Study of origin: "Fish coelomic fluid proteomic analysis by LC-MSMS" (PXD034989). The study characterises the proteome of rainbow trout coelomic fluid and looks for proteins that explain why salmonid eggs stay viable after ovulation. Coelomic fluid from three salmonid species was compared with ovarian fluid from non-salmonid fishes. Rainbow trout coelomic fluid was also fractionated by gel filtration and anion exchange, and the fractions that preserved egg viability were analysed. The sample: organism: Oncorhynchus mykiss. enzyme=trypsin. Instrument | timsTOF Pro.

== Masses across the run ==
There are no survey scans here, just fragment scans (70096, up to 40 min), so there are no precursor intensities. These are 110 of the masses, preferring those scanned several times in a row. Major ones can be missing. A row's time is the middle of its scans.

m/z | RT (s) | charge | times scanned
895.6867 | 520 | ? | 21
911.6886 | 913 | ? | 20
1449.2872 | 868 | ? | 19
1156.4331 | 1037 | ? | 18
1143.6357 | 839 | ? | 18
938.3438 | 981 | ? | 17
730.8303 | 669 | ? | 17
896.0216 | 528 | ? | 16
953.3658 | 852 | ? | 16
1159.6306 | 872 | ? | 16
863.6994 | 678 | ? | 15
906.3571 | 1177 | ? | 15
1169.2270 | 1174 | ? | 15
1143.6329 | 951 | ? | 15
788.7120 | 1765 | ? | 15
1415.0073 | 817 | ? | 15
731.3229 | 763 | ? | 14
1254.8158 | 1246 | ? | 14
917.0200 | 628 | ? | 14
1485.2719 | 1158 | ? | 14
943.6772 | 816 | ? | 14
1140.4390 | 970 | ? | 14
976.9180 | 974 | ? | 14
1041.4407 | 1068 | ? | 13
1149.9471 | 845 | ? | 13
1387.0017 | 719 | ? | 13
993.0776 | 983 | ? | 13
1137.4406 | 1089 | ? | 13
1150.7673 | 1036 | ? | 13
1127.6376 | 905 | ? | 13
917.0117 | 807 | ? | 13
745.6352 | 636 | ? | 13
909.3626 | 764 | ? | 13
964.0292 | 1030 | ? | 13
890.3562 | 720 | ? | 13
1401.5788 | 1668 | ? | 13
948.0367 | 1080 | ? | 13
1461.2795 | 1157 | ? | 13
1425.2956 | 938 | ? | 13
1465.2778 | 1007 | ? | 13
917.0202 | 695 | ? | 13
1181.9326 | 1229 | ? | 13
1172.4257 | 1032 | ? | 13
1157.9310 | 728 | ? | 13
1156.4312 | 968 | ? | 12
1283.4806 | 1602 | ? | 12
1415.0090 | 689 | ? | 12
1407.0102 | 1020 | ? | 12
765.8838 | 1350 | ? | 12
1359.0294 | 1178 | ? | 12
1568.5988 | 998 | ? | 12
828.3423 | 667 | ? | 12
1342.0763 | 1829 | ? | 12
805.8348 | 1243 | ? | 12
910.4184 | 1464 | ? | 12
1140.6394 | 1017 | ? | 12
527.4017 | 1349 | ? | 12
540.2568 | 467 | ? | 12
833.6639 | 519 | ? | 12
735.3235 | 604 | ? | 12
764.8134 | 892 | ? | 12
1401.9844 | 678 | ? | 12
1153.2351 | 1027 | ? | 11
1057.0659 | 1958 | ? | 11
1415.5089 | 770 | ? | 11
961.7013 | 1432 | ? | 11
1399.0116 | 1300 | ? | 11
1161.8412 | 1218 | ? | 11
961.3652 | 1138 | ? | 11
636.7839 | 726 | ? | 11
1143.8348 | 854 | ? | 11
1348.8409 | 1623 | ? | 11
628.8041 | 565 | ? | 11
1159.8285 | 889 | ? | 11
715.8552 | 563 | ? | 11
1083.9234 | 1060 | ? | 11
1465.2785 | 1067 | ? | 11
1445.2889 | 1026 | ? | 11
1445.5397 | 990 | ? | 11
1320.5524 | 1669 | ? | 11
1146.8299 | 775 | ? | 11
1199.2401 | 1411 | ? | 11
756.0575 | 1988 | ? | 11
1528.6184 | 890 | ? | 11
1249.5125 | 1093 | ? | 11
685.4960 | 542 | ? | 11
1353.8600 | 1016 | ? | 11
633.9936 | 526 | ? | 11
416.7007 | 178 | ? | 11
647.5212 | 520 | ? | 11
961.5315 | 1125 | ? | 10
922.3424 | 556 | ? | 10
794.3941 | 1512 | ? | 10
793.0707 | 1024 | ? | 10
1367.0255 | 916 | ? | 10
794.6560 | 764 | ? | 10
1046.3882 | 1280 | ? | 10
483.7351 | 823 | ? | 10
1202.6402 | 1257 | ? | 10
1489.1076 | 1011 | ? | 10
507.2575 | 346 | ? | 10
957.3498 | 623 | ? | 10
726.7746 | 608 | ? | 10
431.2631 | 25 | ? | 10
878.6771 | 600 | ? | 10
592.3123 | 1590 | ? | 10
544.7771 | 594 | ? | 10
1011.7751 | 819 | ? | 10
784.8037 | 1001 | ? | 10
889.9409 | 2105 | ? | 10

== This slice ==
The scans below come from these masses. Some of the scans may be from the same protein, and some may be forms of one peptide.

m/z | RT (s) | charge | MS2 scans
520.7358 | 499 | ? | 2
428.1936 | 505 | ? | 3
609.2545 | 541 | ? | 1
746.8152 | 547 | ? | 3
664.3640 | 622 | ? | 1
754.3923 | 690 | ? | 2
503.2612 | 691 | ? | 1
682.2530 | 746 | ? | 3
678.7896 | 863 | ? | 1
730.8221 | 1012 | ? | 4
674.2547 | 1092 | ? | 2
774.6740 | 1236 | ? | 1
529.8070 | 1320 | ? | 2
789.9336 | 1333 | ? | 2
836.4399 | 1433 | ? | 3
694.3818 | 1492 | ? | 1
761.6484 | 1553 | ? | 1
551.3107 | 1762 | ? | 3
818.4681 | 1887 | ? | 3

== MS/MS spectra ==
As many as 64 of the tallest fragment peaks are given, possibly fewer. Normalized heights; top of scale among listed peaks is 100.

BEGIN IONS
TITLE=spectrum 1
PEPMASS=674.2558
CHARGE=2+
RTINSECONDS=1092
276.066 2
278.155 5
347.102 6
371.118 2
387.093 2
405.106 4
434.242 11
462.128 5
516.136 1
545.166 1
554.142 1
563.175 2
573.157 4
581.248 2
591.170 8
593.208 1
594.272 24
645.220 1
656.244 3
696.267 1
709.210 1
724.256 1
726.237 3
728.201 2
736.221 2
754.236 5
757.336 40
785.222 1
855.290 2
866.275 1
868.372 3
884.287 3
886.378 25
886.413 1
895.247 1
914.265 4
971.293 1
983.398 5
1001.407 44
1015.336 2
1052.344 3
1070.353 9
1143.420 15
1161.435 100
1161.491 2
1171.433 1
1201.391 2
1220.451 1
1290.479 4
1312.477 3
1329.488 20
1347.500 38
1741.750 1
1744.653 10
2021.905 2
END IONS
Annotation: 278.155 -> y2, 434.242 -> y4, 594.272 -> y5, 757.336 -> y6, 886.378 -> y7, 1001.407 -> y8, 1161.435 -> y9, 1290.479 -> y10, 347.102 -> b3, 462.128 -> b4, 591.170 -> b5, 754.236 -> b6, 914.265 -> b7, 971.293 -> b8, 1070.353 -> b9, 1201.391 -> b10, 868.372 -> y7-H2O, 983.398 -> y8-H2O, 1143.420 -> y9-H2O, 573.157 -> b5-H2O, 736.221 -> b6-H2O, 1052.344 -> b9-H2O, 563.175 -> a5, 726.237 -> a6, 1347.500 -> prec, 276.066 -> int(C[Carbamidomethyl]D), 405.106 -> int(EC[Carbamidomethyl]D)
Sequence: GEC[Carbamidomethyl]DEYC[Carbamidomethyl]GVMK, 0.99
Protein: Protein AMBP (A0A8C7SH20, Oncorhynchus mykiss)

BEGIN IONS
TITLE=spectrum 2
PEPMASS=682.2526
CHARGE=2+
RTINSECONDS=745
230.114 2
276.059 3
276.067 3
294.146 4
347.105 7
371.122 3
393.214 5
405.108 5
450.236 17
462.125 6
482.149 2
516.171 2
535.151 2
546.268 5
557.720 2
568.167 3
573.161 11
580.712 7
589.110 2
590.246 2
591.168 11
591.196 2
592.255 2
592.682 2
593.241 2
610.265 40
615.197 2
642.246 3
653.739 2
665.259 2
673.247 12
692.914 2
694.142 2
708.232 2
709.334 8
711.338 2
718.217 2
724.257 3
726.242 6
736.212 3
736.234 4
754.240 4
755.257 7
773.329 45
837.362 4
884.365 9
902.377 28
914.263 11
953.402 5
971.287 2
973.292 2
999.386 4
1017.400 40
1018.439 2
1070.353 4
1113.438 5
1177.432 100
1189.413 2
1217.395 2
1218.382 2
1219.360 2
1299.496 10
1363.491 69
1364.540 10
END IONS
Relative to scan 1, the neutral mass is about 15.99 Da heavier. The peaks in common include scan 1's b3, b4, b5, b6, b7, b8 and b9. Shifted by that mass: scan 1's b10 to 1217.395, y2 to 294.146, y4 to 450.236, y5 to 610.265, y6 to 773.329.
Annotation: 294.146 -> y2, 393.214 -> y3, 450.236 -> y4, 610.265 -> y5, 773.329 -> y6, 902.377 -> y7, 1017.400 -> y8, 1177.432 -> y9, 653.739 -> y10(2+), 347.105 -> b3, 462.125 -> b4, 591.168 -> b5, 754.240 -> b6, 914.263 -> b7, 971.287 -> b8, 1070.353 -> b9, 1217.395 -> b10, 546.268 -> y5-CH4SO, 593.241 -> y5-NH3, 709.334 -> y6-CH4SO, 884.365 -> y7-H2O, 953.402 -> y8-CH4SO, 999.386 -> y8-H2O, 1113.438 -> y9-CH4SO, 580.712 -> y9-NH3(2+), 573.161 -> b5-H2O, 736.234 -> b6-H2O, 726.242 -> a6, 673.247 -> prec-H2O(2+), 1363.491 -> prec, 405.108 -> int(EC[Carbamidomethyl]D), 568.167 -> int(C[Carbamidomethyl]DEY)
Sequence: GEC[Carbamidomethyl]DEYC[Carbamidomethyl]GVM[Oxidation]K, 0.99
Protein: Protein AMBP (A0A8C7SH20, Oncorhynchus mykiss)

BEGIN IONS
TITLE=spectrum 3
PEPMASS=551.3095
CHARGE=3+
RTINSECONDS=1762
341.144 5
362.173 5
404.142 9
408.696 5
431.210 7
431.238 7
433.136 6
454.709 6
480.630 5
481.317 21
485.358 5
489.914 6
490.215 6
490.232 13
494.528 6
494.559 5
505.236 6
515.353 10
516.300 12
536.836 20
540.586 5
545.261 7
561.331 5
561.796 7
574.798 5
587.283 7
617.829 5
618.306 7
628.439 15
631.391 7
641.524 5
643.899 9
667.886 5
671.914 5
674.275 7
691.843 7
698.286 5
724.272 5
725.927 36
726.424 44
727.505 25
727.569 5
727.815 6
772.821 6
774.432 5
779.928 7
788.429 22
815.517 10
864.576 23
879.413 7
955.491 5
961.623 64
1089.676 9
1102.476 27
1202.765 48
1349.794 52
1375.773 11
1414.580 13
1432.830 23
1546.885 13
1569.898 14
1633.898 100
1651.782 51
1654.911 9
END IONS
Annotation: 515.353 -> y5, 628.439 -> y6, 727.505 -> y7, 864.576 -> y8, 961.623 -> y9, 481.317 -> y9(2+), 1089.676 -> y10, 1202.765 -> y11, 1349.794 -> y12, 725.927 -> y13(2+), 536.836 -> y10-NH3(2+), 1432.830 -> y13-H2O, 1546.885 -> y14-H2O, 774.432 -> y14-NH3(2+), 433.136 -> b4-NH3, 674.275 -> b6-NH3, 454.709 -> b8-NH3(2+), 362.173 -> int(TM[Oxidation]L), 490.232 -> int(TM[Oxidation]LQ), 631.391 -> int(PHVILA), 726.424 -> y13(2+) M+1
Sequence: SNTM[Oxidation]LQPHVILAIAK, 0.99
Protein: Albumin domain-containing protein (A0A8K9UW56, Oncorhynchus mykiss)

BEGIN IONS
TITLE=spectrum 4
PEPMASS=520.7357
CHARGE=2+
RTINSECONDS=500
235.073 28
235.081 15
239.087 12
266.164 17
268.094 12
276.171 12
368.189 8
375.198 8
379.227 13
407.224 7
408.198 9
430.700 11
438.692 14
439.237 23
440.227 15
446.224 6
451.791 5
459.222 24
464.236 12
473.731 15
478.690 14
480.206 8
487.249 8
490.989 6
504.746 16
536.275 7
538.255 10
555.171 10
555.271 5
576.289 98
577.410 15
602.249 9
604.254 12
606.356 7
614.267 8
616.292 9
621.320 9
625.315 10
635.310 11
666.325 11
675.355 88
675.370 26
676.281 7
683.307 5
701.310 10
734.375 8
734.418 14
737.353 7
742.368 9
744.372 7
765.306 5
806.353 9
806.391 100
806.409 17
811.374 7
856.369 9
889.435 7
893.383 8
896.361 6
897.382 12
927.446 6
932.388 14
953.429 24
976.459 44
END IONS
Annotation: 276.171 -> y2, 439.237 -> y3, 576.289 -> y4, 675.355 -> y5, 806.391 -> y6, 953.429 -> y7, 235.073 -> b2, 602.249 -> b5, 765.306 -> b6, 889.435 -> y7-CH4SO, 701.310 -> b6-CH4SO
Sequence: SM[Oxidation]MVHYTR, 0.99
Protein: Albumin domain-containing protein (A0A8K9UW56, Oncorhynchus mykiss)

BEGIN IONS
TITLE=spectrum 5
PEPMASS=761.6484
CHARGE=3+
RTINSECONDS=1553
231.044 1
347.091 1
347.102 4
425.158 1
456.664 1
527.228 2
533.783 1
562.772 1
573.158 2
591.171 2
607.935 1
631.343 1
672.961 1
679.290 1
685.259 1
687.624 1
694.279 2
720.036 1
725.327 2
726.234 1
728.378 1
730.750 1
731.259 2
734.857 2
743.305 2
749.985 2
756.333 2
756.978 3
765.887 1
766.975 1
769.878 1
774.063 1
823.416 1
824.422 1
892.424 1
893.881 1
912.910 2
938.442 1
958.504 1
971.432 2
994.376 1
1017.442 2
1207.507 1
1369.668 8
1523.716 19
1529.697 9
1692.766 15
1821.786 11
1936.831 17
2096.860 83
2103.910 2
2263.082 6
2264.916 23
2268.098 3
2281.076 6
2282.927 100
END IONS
Against scan 2, this peptide measures about 919.43 Da heavier. Recurring here: scan 2's b3 and b5. Moved by the same mass: that scan's y4 to 1369.668 (y12 here), y5 to 1529.697 (y13 here), y6 to 1692.766 (y14 here), y7 to 1821.786 (y15 here), y8 to 1936.831 (y16 here).
Annotation: 823.416 -> y7, 938.442 -> y8, 533.783 -> y9(2+), 1369.668 -> y12, 1529.697 -> y13, 1692.766 -> y14, 1821.786 -> y15, 1936.831 -> y16, 2096.860 -> y17, 347.102 -> b3, 591.171 -> b5, 730.750 -> b12(2+), 573.158 -> b5-H2O, 2282.927 -> prec
Sequence: GEC[Carbamidomethyl]DEYC[Carbamidomethyl]GVM[Oxidation]KDGETEFLK, 0.99
Protein: Protein AMBP (A0A8C7SH20, Oncorhynchus mykiss)

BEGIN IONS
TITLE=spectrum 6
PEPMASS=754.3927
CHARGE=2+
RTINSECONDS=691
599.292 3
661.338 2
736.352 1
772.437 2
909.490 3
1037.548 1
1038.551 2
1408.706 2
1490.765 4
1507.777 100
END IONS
Annotation: 772.437 -> y7, 909.490 -> y8, 1037.548 -> y9, 661.338 -> y11(2+), 1408.706 -> y12, 599.292 -> b5, 736.352 -> b6, 1507.777 -> prec
Sequence: VSHFQHTQASPLR, 0.90
Protein: Ig-like domain-containing protein (A0A673VNH4, Salmo trutta)

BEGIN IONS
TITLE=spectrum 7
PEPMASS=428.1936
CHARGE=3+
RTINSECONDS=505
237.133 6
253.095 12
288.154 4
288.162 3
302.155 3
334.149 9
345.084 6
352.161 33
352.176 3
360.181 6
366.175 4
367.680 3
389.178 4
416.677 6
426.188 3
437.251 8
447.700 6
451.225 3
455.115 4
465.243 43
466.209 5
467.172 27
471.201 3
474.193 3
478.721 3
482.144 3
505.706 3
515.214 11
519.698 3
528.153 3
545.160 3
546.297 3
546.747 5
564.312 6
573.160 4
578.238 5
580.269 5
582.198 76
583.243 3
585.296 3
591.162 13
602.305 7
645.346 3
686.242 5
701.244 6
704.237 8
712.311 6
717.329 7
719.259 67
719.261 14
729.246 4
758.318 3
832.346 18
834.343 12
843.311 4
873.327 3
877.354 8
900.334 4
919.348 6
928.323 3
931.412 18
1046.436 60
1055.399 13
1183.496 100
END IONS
Annotation: 467.172 -> y3, 582.198 -> y4, 719.259 -> y5, 832.346 -> y6, 416.677 -> y6(2+), 931.412 -> y7, 466.209 -> y7(2+), 1046.436 -> y8, 1183.496 -> y9, 237.133 -> b2, 352.161 -> b3, 451.225 -> b4, 564.312 -> b5, 701.244 -> y5-H2O, 515.214 -> y8-NH3(2+), 583.243 -> y9-H2O(2+), 334.149 -> b3-H2O, 546.297 -> b5-H2O, 253.095 -> int(HD), 366.175 -> int(LHD), 465.243 -> int(HDVL)
Sequence: VHDVLHDC[Carbamidomethyl]C[Carbamidomethyl]K, 0.99
Protein: Albumin domain-containing protein (A0A8K9UW56, Oncorhynchus mykiss)

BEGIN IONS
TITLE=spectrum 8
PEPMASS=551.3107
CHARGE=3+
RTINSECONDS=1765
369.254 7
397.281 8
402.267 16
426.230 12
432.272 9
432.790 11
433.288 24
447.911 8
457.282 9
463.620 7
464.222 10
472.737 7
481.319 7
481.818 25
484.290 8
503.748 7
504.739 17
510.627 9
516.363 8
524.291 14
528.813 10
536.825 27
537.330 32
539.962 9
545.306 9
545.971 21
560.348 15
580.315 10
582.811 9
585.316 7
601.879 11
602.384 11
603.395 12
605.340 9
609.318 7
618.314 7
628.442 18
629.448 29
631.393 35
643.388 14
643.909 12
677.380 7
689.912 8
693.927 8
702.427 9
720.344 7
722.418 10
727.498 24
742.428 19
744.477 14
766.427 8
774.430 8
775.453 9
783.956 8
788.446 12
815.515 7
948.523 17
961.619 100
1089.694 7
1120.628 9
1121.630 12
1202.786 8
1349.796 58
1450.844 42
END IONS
Same precursor as scan 3 and at about the same time. The peaks in common include that scan's y6, y7, y9, y9(2+), y10, y11 and y12.
Annotation: 402.267 -> y4, 628.442 -> y6, 727.498 -> y7, 432.790 -> y8(2+), 961.619 -> y9, 481.319 -> y9(2+), 1089.694 -> y10, 1202.786 -> y11, 601.879 -> y11(2+), 1349.796 -> y12, 1450.844 -> y13, 484.290 -> y13(3+), 536.825 -> y10-NH3(2+), 774.430 -> y14-NH3(2+), 503.748 -> b9-H2O(2+), 545.306 -> prec-H2O(3+), 397.281 -> int(VILA), 631.393 -> int(PHVILA), 537.330 -> y10-NH3(2+) M+1, 602.384 -> y11(2+) M+1
Sequence: SNTM[Oxidation]LQPHVILAIAK, 0.99
Protein: Albumin domain-containing protein (A0A8K9UW56, Oncorhynchus mykiss)

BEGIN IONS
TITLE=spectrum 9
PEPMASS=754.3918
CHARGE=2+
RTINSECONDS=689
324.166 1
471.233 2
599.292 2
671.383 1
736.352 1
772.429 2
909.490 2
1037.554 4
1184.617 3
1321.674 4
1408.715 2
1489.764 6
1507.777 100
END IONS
Same precursor as scan 6 and at about the same time. The peaks in common include that scan's b5, b6, y7, y8, y9 and y12.
Annotation: 671.383 -> y6, 772.429 -> y7, 909.490 -> y8, 1037.554 -> y9, 1184.617 -> y10, 1321.674 -> y11, 1408.715 -> y12, 324.166 -> b3, 471.233 -> b4, 599.292 -> b5, 736.352 -> b6, 1507.777 -> prec
Sequence: VSHFQHTQASPLR, 0.99
Protein: Ig-like domain-containing protein (A0A673VNH4, Salmo trutta)

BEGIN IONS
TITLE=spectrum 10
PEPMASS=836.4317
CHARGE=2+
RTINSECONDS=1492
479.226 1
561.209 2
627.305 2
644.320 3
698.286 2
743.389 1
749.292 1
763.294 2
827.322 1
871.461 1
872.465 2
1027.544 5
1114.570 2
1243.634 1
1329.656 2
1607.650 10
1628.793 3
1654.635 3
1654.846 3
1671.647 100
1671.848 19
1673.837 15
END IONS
Annotation: 644.320 -> y6, 743.389 -> y7, 871.461 -> y8, 1027.544 -> y10, 1114.570 -> y11, 1329.656 -> y13, 627.305 -> b6-H2O, 1671.848 -> prec
Sequence: TQISQSGVQVDVDAPK, 0.90
Protein: Keratin, type I cytoskeletal 18b (krt18b, A0A1S3L9E0, Salmo salar) (or a close relative)

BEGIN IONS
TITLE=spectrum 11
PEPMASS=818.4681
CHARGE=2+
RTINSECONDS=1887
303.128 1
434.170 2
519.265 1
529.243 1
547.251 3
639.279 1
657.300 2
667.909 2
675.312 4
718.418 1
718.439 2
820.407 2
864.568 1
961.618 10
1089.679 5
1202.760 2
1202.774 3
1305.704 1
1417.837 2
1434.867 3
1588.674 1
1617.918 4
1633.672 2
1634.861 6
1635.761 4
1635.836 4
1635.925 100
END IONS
Relative to scan 3, this peptide measures about 15.99 Da lighter. The peaks in common include scan 3's y8, y9, y10 and y11.
Annotation: 864.568 -> y8, 961.618 -> y9, 1089.679 -> y10, 1202.760 -> y11, 1434.867 -> y13, 303.128 -> b3, 434.170 -> b4, 547.251 -> b5, 675.312 -> b6, 1305.704 -> b12, 1417.837 -> y13-NH3, 529.243 -> b5-H2O, 657.300 -> b6-H2O, 1635.925 -> prec
Sequence: SNTMLQPHVILAIAK, 0.99
Protein: Albumin domain-containing protein (A0A8K9UW56, Oncorhynchus mykiss)

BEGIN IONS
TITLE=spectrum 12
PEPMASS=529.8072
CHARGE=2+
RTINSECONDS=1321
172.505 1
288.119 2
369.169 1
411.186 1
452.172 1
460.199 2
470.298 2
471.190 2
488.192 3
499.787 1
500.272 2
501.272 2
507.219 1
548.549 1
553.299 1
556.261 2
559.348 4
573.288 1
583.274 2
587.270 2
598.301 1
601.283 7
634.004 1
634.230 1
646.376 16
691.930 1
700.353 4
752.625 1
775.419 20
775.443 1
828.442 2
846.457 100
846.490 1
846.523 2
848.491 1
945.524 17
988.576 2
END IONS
Annotation: 559.348 -> y5, 646.376 -> y6, 775.419 -> y7, 846.457 -> y8, 945.524 -> y9, 500.272 -> b5, 700.353 -> b7, 470.298 -> y4-H2O, 828.442 -> y8-H2O, 553.299 -> b6-H2O, 288.119 -> int(AES)
Sequence: LVAESAELVK, 0.99
Protein: Albumin domain-containing protein (A0A8K9UW56, Oncorhynchus mykiss)

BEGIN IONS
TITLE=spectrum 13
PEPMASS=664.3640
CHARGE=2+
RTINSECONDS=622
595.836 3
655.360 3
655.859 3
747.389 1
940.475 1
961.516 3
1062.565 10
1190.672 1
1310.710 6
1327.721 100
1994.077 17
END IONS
Annotation: 747.389 -> y6, 961.516 -> y8, 1062.565 -> y9, 1190.672 -> y10, 595.836 -> y10(2+), 940.475 -> b8, 655.360 -> prec-H2O(2+), 655.859 -> prec-NH3(2+), 1327.721 -> prec
Sequence: HKTTITEEQLK, 0.99
Protein: Albumin domain-containing protein (A0A8K9UW56, Oncorhynchus mykiss)

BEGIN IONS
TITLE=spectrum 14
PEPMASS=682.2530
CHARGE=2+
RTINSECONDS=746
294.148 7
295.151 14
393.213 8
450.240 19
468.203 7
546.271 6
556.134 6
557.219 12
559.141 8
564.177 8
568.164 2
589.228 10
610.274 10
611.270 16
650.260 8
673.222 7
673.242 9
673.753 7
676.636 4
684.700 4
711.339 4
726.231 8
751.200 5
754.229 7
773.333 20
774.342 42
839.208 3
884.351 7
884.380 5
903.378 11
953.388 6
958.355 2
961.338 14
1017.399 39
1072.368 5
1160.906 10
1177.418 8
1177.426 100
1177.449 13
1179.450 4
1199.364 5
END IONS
The same precursor as scan 2 and at about the same time. Recurring here: that scan's b6, y2, y3, y4, y5, y6, y8 and y9.
Annotation: 294.148 -> y2, 393.213 -> y3, 450.240 -> y4, 610.274 -> y5, 773.333 -> y6, 1017.399 -> y8, 1177.426 -> y9, 589.228 -> y9(2+), 754.229 -> b6, 546.271 -> y5-CH4SO, 884.351 -> y7-H2O, 557.219 -> y9-CH4SO(2+), 1199.364 -> b10-H2O, 673.242 -> prec-H2O(2+)
Sequence: GEC[Carbamidomethyl]DEYC[Carbamidomethyl]GVM[Oxidation]K, 0.99
Protein: Protein AMBP (A0A8C7SH20, Oncorhynchus mykiss)

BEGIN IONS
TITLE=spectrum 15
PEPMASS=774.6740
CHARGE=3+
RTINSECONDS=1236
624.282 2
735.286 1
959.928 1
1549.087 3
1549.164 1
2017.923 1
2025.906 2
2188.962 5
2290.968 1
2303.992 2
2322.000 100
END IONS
Annotation: 624.282 -> y11(2+), 959.928 -> y17(2+), 2017.923 -> y18, 735.286 -> b7, 2025.906 -> b19, 2188.962 -> b20, 2322.000 -> prec
Sequence: GSC[Carbamidomethyl]VEAMKPDSKPDGLSEHYD, 0.90
Protein: Albumin domain-containing protein (A0A8K9UW56, Oncorhynchus mykiss)

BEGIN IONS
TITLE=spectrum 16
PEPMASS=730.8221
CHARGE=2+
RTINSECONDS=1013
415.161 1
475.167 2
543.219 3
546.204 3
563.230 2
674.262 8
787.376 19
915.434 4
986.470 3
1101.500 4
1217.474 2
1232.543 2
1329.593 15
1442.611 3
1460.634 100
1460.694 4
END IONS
Annotation: 787.376 -> y7, 915.434 -> y8, 986.470 -> y9, 1101.500 -> y10, 1232.543 -> y11, 1329.593 -> y12, 475.167 -> b4, 546.204 -> b5, 674.262 -> b6, 1217.474 -> b11, 1460.634 -> prec, 415.161 -> int(PMDA), 543.219 -> int(PMDAQ)
Sequence: MPMDAQPC[Carbamidomethyl]TGQPK, 0.99
Protein: Protein AMBP (A0A8C7SH20, Oncorhynchus mykiss)

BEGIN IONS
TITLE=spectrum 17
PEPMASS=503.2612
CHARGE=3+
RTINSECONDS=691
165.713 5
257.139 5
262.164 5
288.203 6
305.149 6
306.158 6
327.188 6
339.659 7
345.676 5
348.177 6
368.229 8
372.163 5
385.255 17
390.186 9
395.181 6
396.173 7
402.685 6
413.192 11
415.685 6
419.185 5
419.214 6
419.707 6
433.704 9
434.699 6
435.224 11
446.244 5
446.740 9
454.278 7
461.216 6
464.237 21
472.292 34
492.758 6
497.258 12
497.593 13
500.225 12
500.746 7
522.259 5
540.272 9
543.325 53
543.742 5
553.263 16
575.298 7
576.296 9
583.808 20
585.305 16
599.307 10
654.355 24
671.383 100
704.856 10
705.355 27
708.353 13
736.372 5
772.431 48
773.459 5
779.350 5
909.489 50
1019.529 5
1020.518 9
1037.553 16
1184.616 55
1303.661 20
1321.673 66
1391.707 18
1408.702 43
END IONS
Same neutral mass as scan 9, in a different charge state and at about the same time. The peaks in common include scan 9's y6, y7, y8, y9, y10, y11 and y12.
Annotation: 288.203 -> y2, 385.255 -> y3, 472.292 -> y4, 543.325 -> y5, 671.383 -> y6, 772.431 -> y7, 909.489 -> y8, 1037.553 -> y9, 1184.616 -> y10, 1321.673 -> y11, 1408.702 -> y12, 704.856 -> y12(2+), 368.229 -> y3-NH3, 454.278 -> y4-H2O, 654.355 -> y6-NH3, 327.188 -> y6-H2O(2+), 446.244 -> y8-H2O(2+), 1019.529 -> y9-H2O, 1020.518 -> y9-NH3, 583.808 -> y10-H2O(2+), 1303.661 -> y11-H2O, 306.158 -> b3-H2O, 553.263 -> b10-H2O(2+), 497.258 -> prec-H2O(3+), 497.593 -> prec-NH3(3+), 413.192 -> int(HFQ), 500.225 -> int(SHFQ)
Sequence: VSHFQHTQASPLR, 0.99
Protein: Ig-like domain-containing protein (A0A673VNH4, Salmo trutta)

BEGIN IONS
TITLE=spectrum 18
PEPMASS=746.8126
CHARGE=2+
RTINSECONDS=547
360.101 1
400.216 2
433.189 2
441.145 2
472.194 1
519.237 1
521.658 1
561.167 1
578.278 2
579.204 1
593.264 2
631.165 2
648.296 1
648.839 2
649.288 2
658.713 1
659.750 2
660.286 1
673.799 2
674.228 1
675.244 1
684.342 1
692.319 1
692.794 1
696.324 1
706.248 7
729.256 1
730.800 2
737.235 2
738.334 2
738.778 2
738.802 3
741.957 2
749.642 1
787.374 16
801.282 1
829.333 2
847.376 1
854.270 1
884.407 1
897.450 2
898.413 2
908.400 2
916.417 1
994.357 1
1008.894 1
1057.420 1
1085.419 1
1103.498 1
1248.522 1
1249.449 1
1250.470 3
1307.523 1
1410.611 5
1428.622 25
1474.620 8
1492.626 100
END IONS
Relative to scan 16, the neutral mass is about 31.98 Da heavier. Shared peaks include that scan's y7. Shifted by that mass: that scan's b6 to 706.248, b11 to 1249.449.
Annotation: 787.374 -> y7, 1248.522 -> y11, 706.248 -> b6, 1249.449 -> b11, 898.413 -> y8-NH3, 1492.626 -> prec
Sequence: M[Oxidation]PM[Oxidation]DAQPC[Carbamidomethyl]TGQPK, 0.90
Protein: Protein AMBP (A0A8C7SH20, Oncorhynchus mykiss)

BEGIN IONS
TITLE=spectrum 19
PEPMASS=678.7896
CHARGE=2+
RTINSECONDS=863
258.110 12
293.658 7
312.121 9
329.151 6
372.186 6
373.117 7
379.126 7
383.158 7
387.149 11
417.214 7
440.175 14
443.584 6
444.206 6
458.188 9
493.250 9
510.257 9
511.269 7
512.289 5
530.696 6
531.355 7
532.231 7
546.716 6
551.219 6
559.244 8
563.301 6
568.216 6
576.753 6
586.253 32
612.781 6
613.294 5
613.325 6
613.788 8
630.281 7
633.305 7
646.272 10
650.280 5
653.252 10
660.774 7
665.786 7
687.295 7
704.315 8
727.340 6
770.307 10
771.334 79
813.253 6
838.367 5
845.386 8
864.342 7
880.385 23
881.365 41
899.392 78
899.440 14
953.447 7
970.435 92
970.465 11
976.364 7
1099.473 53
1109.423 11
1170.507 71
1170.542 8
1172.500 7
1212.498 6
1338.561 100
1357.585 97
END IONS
Annotation: 510.257 -> y4, 771.334 -> y6, 899.392 -> y7, 970.435 -> y8, 1099.473 -> y9, 1170.507 -> y10, 650.280 -> y11(2+), 258.110 -> b3, 387.149 -> b4, 458.188 -> b5, 586.253 -> b6, 687.295 -> b7, 1109.423 -> b10, 653.252 -> y5-NH3, 576.753 -> y10-H2O(2+), 440.175 -> b5-H2O
Sequence: GEAEAQTC[Carbamidomethyl]FDTK, 0.99
Protein: Albumin domain-containing protein (A0A8K9UW56, Oncorhynchus mykiss) (or a close relative)

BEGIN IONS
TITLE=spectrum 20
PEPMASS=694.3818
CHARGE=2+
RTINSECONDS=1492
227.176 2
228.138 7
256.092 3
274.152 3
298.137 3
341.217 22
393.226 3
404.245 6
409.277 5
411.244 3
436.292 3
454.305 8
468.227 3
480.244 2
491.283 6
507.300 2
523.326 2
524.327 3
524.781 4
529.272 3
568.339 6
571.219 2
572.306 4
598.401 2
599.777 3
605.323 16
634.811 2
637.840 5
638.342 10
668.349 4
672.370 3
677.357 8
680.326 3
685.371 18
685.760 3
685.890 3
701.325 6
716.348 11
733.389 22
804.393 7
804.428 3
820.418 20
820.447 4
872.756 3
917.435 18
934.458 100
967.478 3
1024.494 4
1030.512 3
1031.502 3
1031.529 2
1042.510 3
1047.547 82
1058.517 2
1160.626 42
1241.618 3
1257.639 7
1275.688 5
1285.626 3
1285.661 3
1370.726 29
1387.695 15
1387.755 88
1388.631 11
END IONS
Annotation: 404.245 -> y4, 491.283 -> y5, 605.323 -> y6, 733.389 -> y7, 820.418 -> y8, 934.458 -> y9, 1047.547 -> y10, 1160.626 -> y11, 637.840 -> y12(2+), 228.138 -> b2, 341.217 -> b3, 454.305 -> b4, 568.339 -> b5, 716.348 -> y7-NH3, 917.435 -> y9-NH3, 1030.512 -> y10-NH3, 572.306 -> y11-NH3(2+), 1257.639 -> y12-NH3, 436.292 -> b4-H2O, 638.342 -> b6-NH3, 967.478 -> b9-NH3, 1024.494 -> b10-NH3, 685.371 -> prec-H2O(2+), 1387.755 -> prec, 227.176 -> int(LL)
Sequence: INLLNSQNSGISK, 0.99
Protein: Leucine-rich repeat-containing protein DDB_G0290503 isoform X1 (LOC106569441, A0ABM3CUI0, Salmo salar)

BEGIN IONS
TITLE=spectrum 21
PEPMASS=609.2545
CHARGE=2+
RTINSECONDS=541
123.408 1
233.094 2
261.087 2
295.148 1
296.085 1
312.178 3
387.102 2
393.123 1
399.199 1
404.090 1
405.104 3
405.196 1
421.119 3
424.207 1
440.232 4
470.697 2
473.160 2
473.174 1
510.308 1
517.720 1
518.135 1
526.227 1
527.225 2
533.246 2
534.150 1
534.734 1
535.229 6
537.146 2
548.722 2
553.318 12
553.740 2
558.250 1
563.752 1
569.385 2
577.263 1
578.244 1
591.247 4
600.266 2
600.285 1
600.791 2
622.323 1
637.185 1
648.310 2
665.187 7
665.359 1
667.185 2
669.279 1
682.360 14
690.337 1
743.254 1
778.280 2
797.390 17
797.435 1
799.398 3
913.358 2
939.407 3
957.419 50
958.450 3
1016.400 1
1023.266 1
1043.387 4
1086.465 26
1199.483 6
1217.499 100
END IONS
Annotation: 312.178 -> y2, 440.232 -> y3, 553.318 -> y4, 682.360 -> y5, 797.390 -> y6, 399.199 -> y6(2+), 957.419 -> y7, 1086.465 -> y8, 261.087 -> b2, 421.119 -> b3, 665.187 -> b5, 778.280 -> b6, 1043.387 -> b8, 295.148 -> y2-NH3, 939.407 -> y7-H2O, 470.697 -> y7-NH3(2+), 534.734 -> y8-H2O(2+), 535.229 -> y8-NH3(2+), 518.135 -> b4-H2O, 233.094 -> a2, 393.123 -> a3, 1217.499 -> prec, 405.104 -> int(EC[Carbamidomethyl]D), 534.150 -> int(EC[Carbamidomethyl]DE)
Sequence: MEC[Carbamidomethyl]DEIQHR, 0.99
Protein: Leucine-rich repeat-containing protein DDB_G0290503 isoform X1 (LOC106569441, A0ABM3CUI0, Salmo salar)

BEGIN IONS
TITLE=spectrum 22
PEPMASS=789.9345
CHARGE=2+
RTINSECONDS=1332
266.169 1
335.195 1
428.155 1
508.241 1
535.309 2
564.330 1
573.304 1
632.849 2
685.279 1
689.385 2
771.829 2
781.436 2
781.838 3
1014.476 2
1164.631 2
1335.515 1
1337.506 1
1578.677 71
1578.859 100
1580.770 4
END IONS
Annotation: 335.195 -> y3, 535.309 -> y5, 573.304 -> y10-NH3(2+), 1578.859 -> prec
Sequence: TTITEEQLKSISTK, 0.60; alternatively none of these, 0.40
Protein: Albumin domain-containing protein (A0A8K9UW56, Oncorhynchus mykiss), if the peptide is right

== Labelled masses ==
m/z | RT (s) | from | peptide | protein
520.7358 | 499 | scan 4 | SM[Oxidation]MVHYTR | Albumin domain-containing protein (A0A8K9UW56)
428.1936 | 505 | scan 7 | VHDVLHDC[Carbamidomethyl]C[Carbamidomethyl]K | Albumin domain-containing protein (A0A8K9UW56)
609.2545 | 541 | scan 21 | MEC[Carbamidomethyl]DEIQHR | Leucine-rich repeat-containing protein DDB_G0290503 isoform X1 (A0ABM3CUI0)
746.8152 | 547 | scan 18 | M[Oxidation]PM[Oxidation]DAQPC[Carbamidomethyl]TGQPK | Protein AMBP (A0A8C7SH20)
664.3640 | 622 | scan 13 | HKTTITEEQLK | Albumin domain-containing protein (A0A8K9UW56)
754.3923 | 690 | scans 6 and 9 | VSHFQHTQASPLR | Ig-like domain-containing protein (A0A673VNH4)
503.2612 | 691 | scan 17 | VSHFQHTQASPLR | Ig-like domain-containing protein (A0A673VNH4)
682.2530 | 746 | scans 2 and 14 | GEC[Carbamidomethyl]DEYC[Carbamidomethyl]GVM[Oxidation]K | Protein AMBP (A0A8C7SH20)
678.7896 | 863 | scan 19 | GEAEAQTC[Carbamidomethyl]FDTK | Albumin domain-containing protein (A0A8K9UW56) (or a close relative)
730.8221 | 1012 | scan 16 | MPMDAQPC[Carbamidomethyl]TGQPK | Protein AMBP (A0A8C7SH20)
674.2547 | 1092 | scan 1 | GEC[Carbamidomethyl]DEYC[Carbamidomethyl]GVMK | Protein AMBP (A0A8C7SH20)
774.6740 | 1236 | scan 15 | GSC[Carbamidomethyl]VEAMKPDSKPDGLSEHYD | Albumin domain-containing protein (A0A8K9UW56)
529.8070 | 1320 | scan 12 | LVAESAELVK | Albumin domain-containing protein (A0A8K9UW56)
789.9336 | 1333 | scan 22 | TTITEEQLKSISTK (uncertain) | Albumin domain-containing protein (A0A8K9UW56), if the peptide is right
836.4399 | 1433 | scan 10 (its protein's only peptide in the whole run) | TQISQSGVQVDVDAPK | krt18b (or a close relative) (rests on one peptide)
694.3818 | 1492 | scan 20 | INLLNSQNSGISK | Leucine-rich repeat-containing protein DDB_G0290503 isoform X1 (A0ABM3CUI0)
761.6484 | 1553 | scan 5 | GEC[Carbamidomethyl]DEYC[Carbamidomethyl]GVM[Oxidation]KDGETEFLK | Protein AMBP (A0A8C7SH20)
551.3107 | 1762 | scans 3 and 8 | SNTM[Oxidation]LQPHVILAIAK | Albumin domain-containing protein (A0A8K9UW56)
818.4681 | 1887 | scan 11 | SNTMLQPHVILAIAK | Albumin domain-containing protein (A0A8K9UW56)

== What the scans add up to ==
- Scans 1, 2, 5, 14, 16 and 18: 3 peptides of Protein AMBP (A0A8C7SH20, Oncorhynchus mykiss). These scans cover residues 295-307 and 337-355 of its 357 residues.
- Scans 3, 4, 7, 8, 11, 12, 13, 15 and 19: 7 peptides of Albumin domain-containing protein (A0A8K9UW56, Oncorhynchus mykiss). These scans cover residues 413-427, 438-449, 557-577, 678-685, 702-711, 808-818 and 848-857 of its 858 residues. 1 of the peptides could also come from a close relative. Scan 22 may belong here too.
- Scans 20 and 21: 2 peptides of Leucine-rich repeat-containing protein DDB_G0290503 isoform X1 (LOC106569441, A0ABM3CUI0, Salmo salar). These scans cover residues 473-485 and 2053-2061 of its 2322 residues.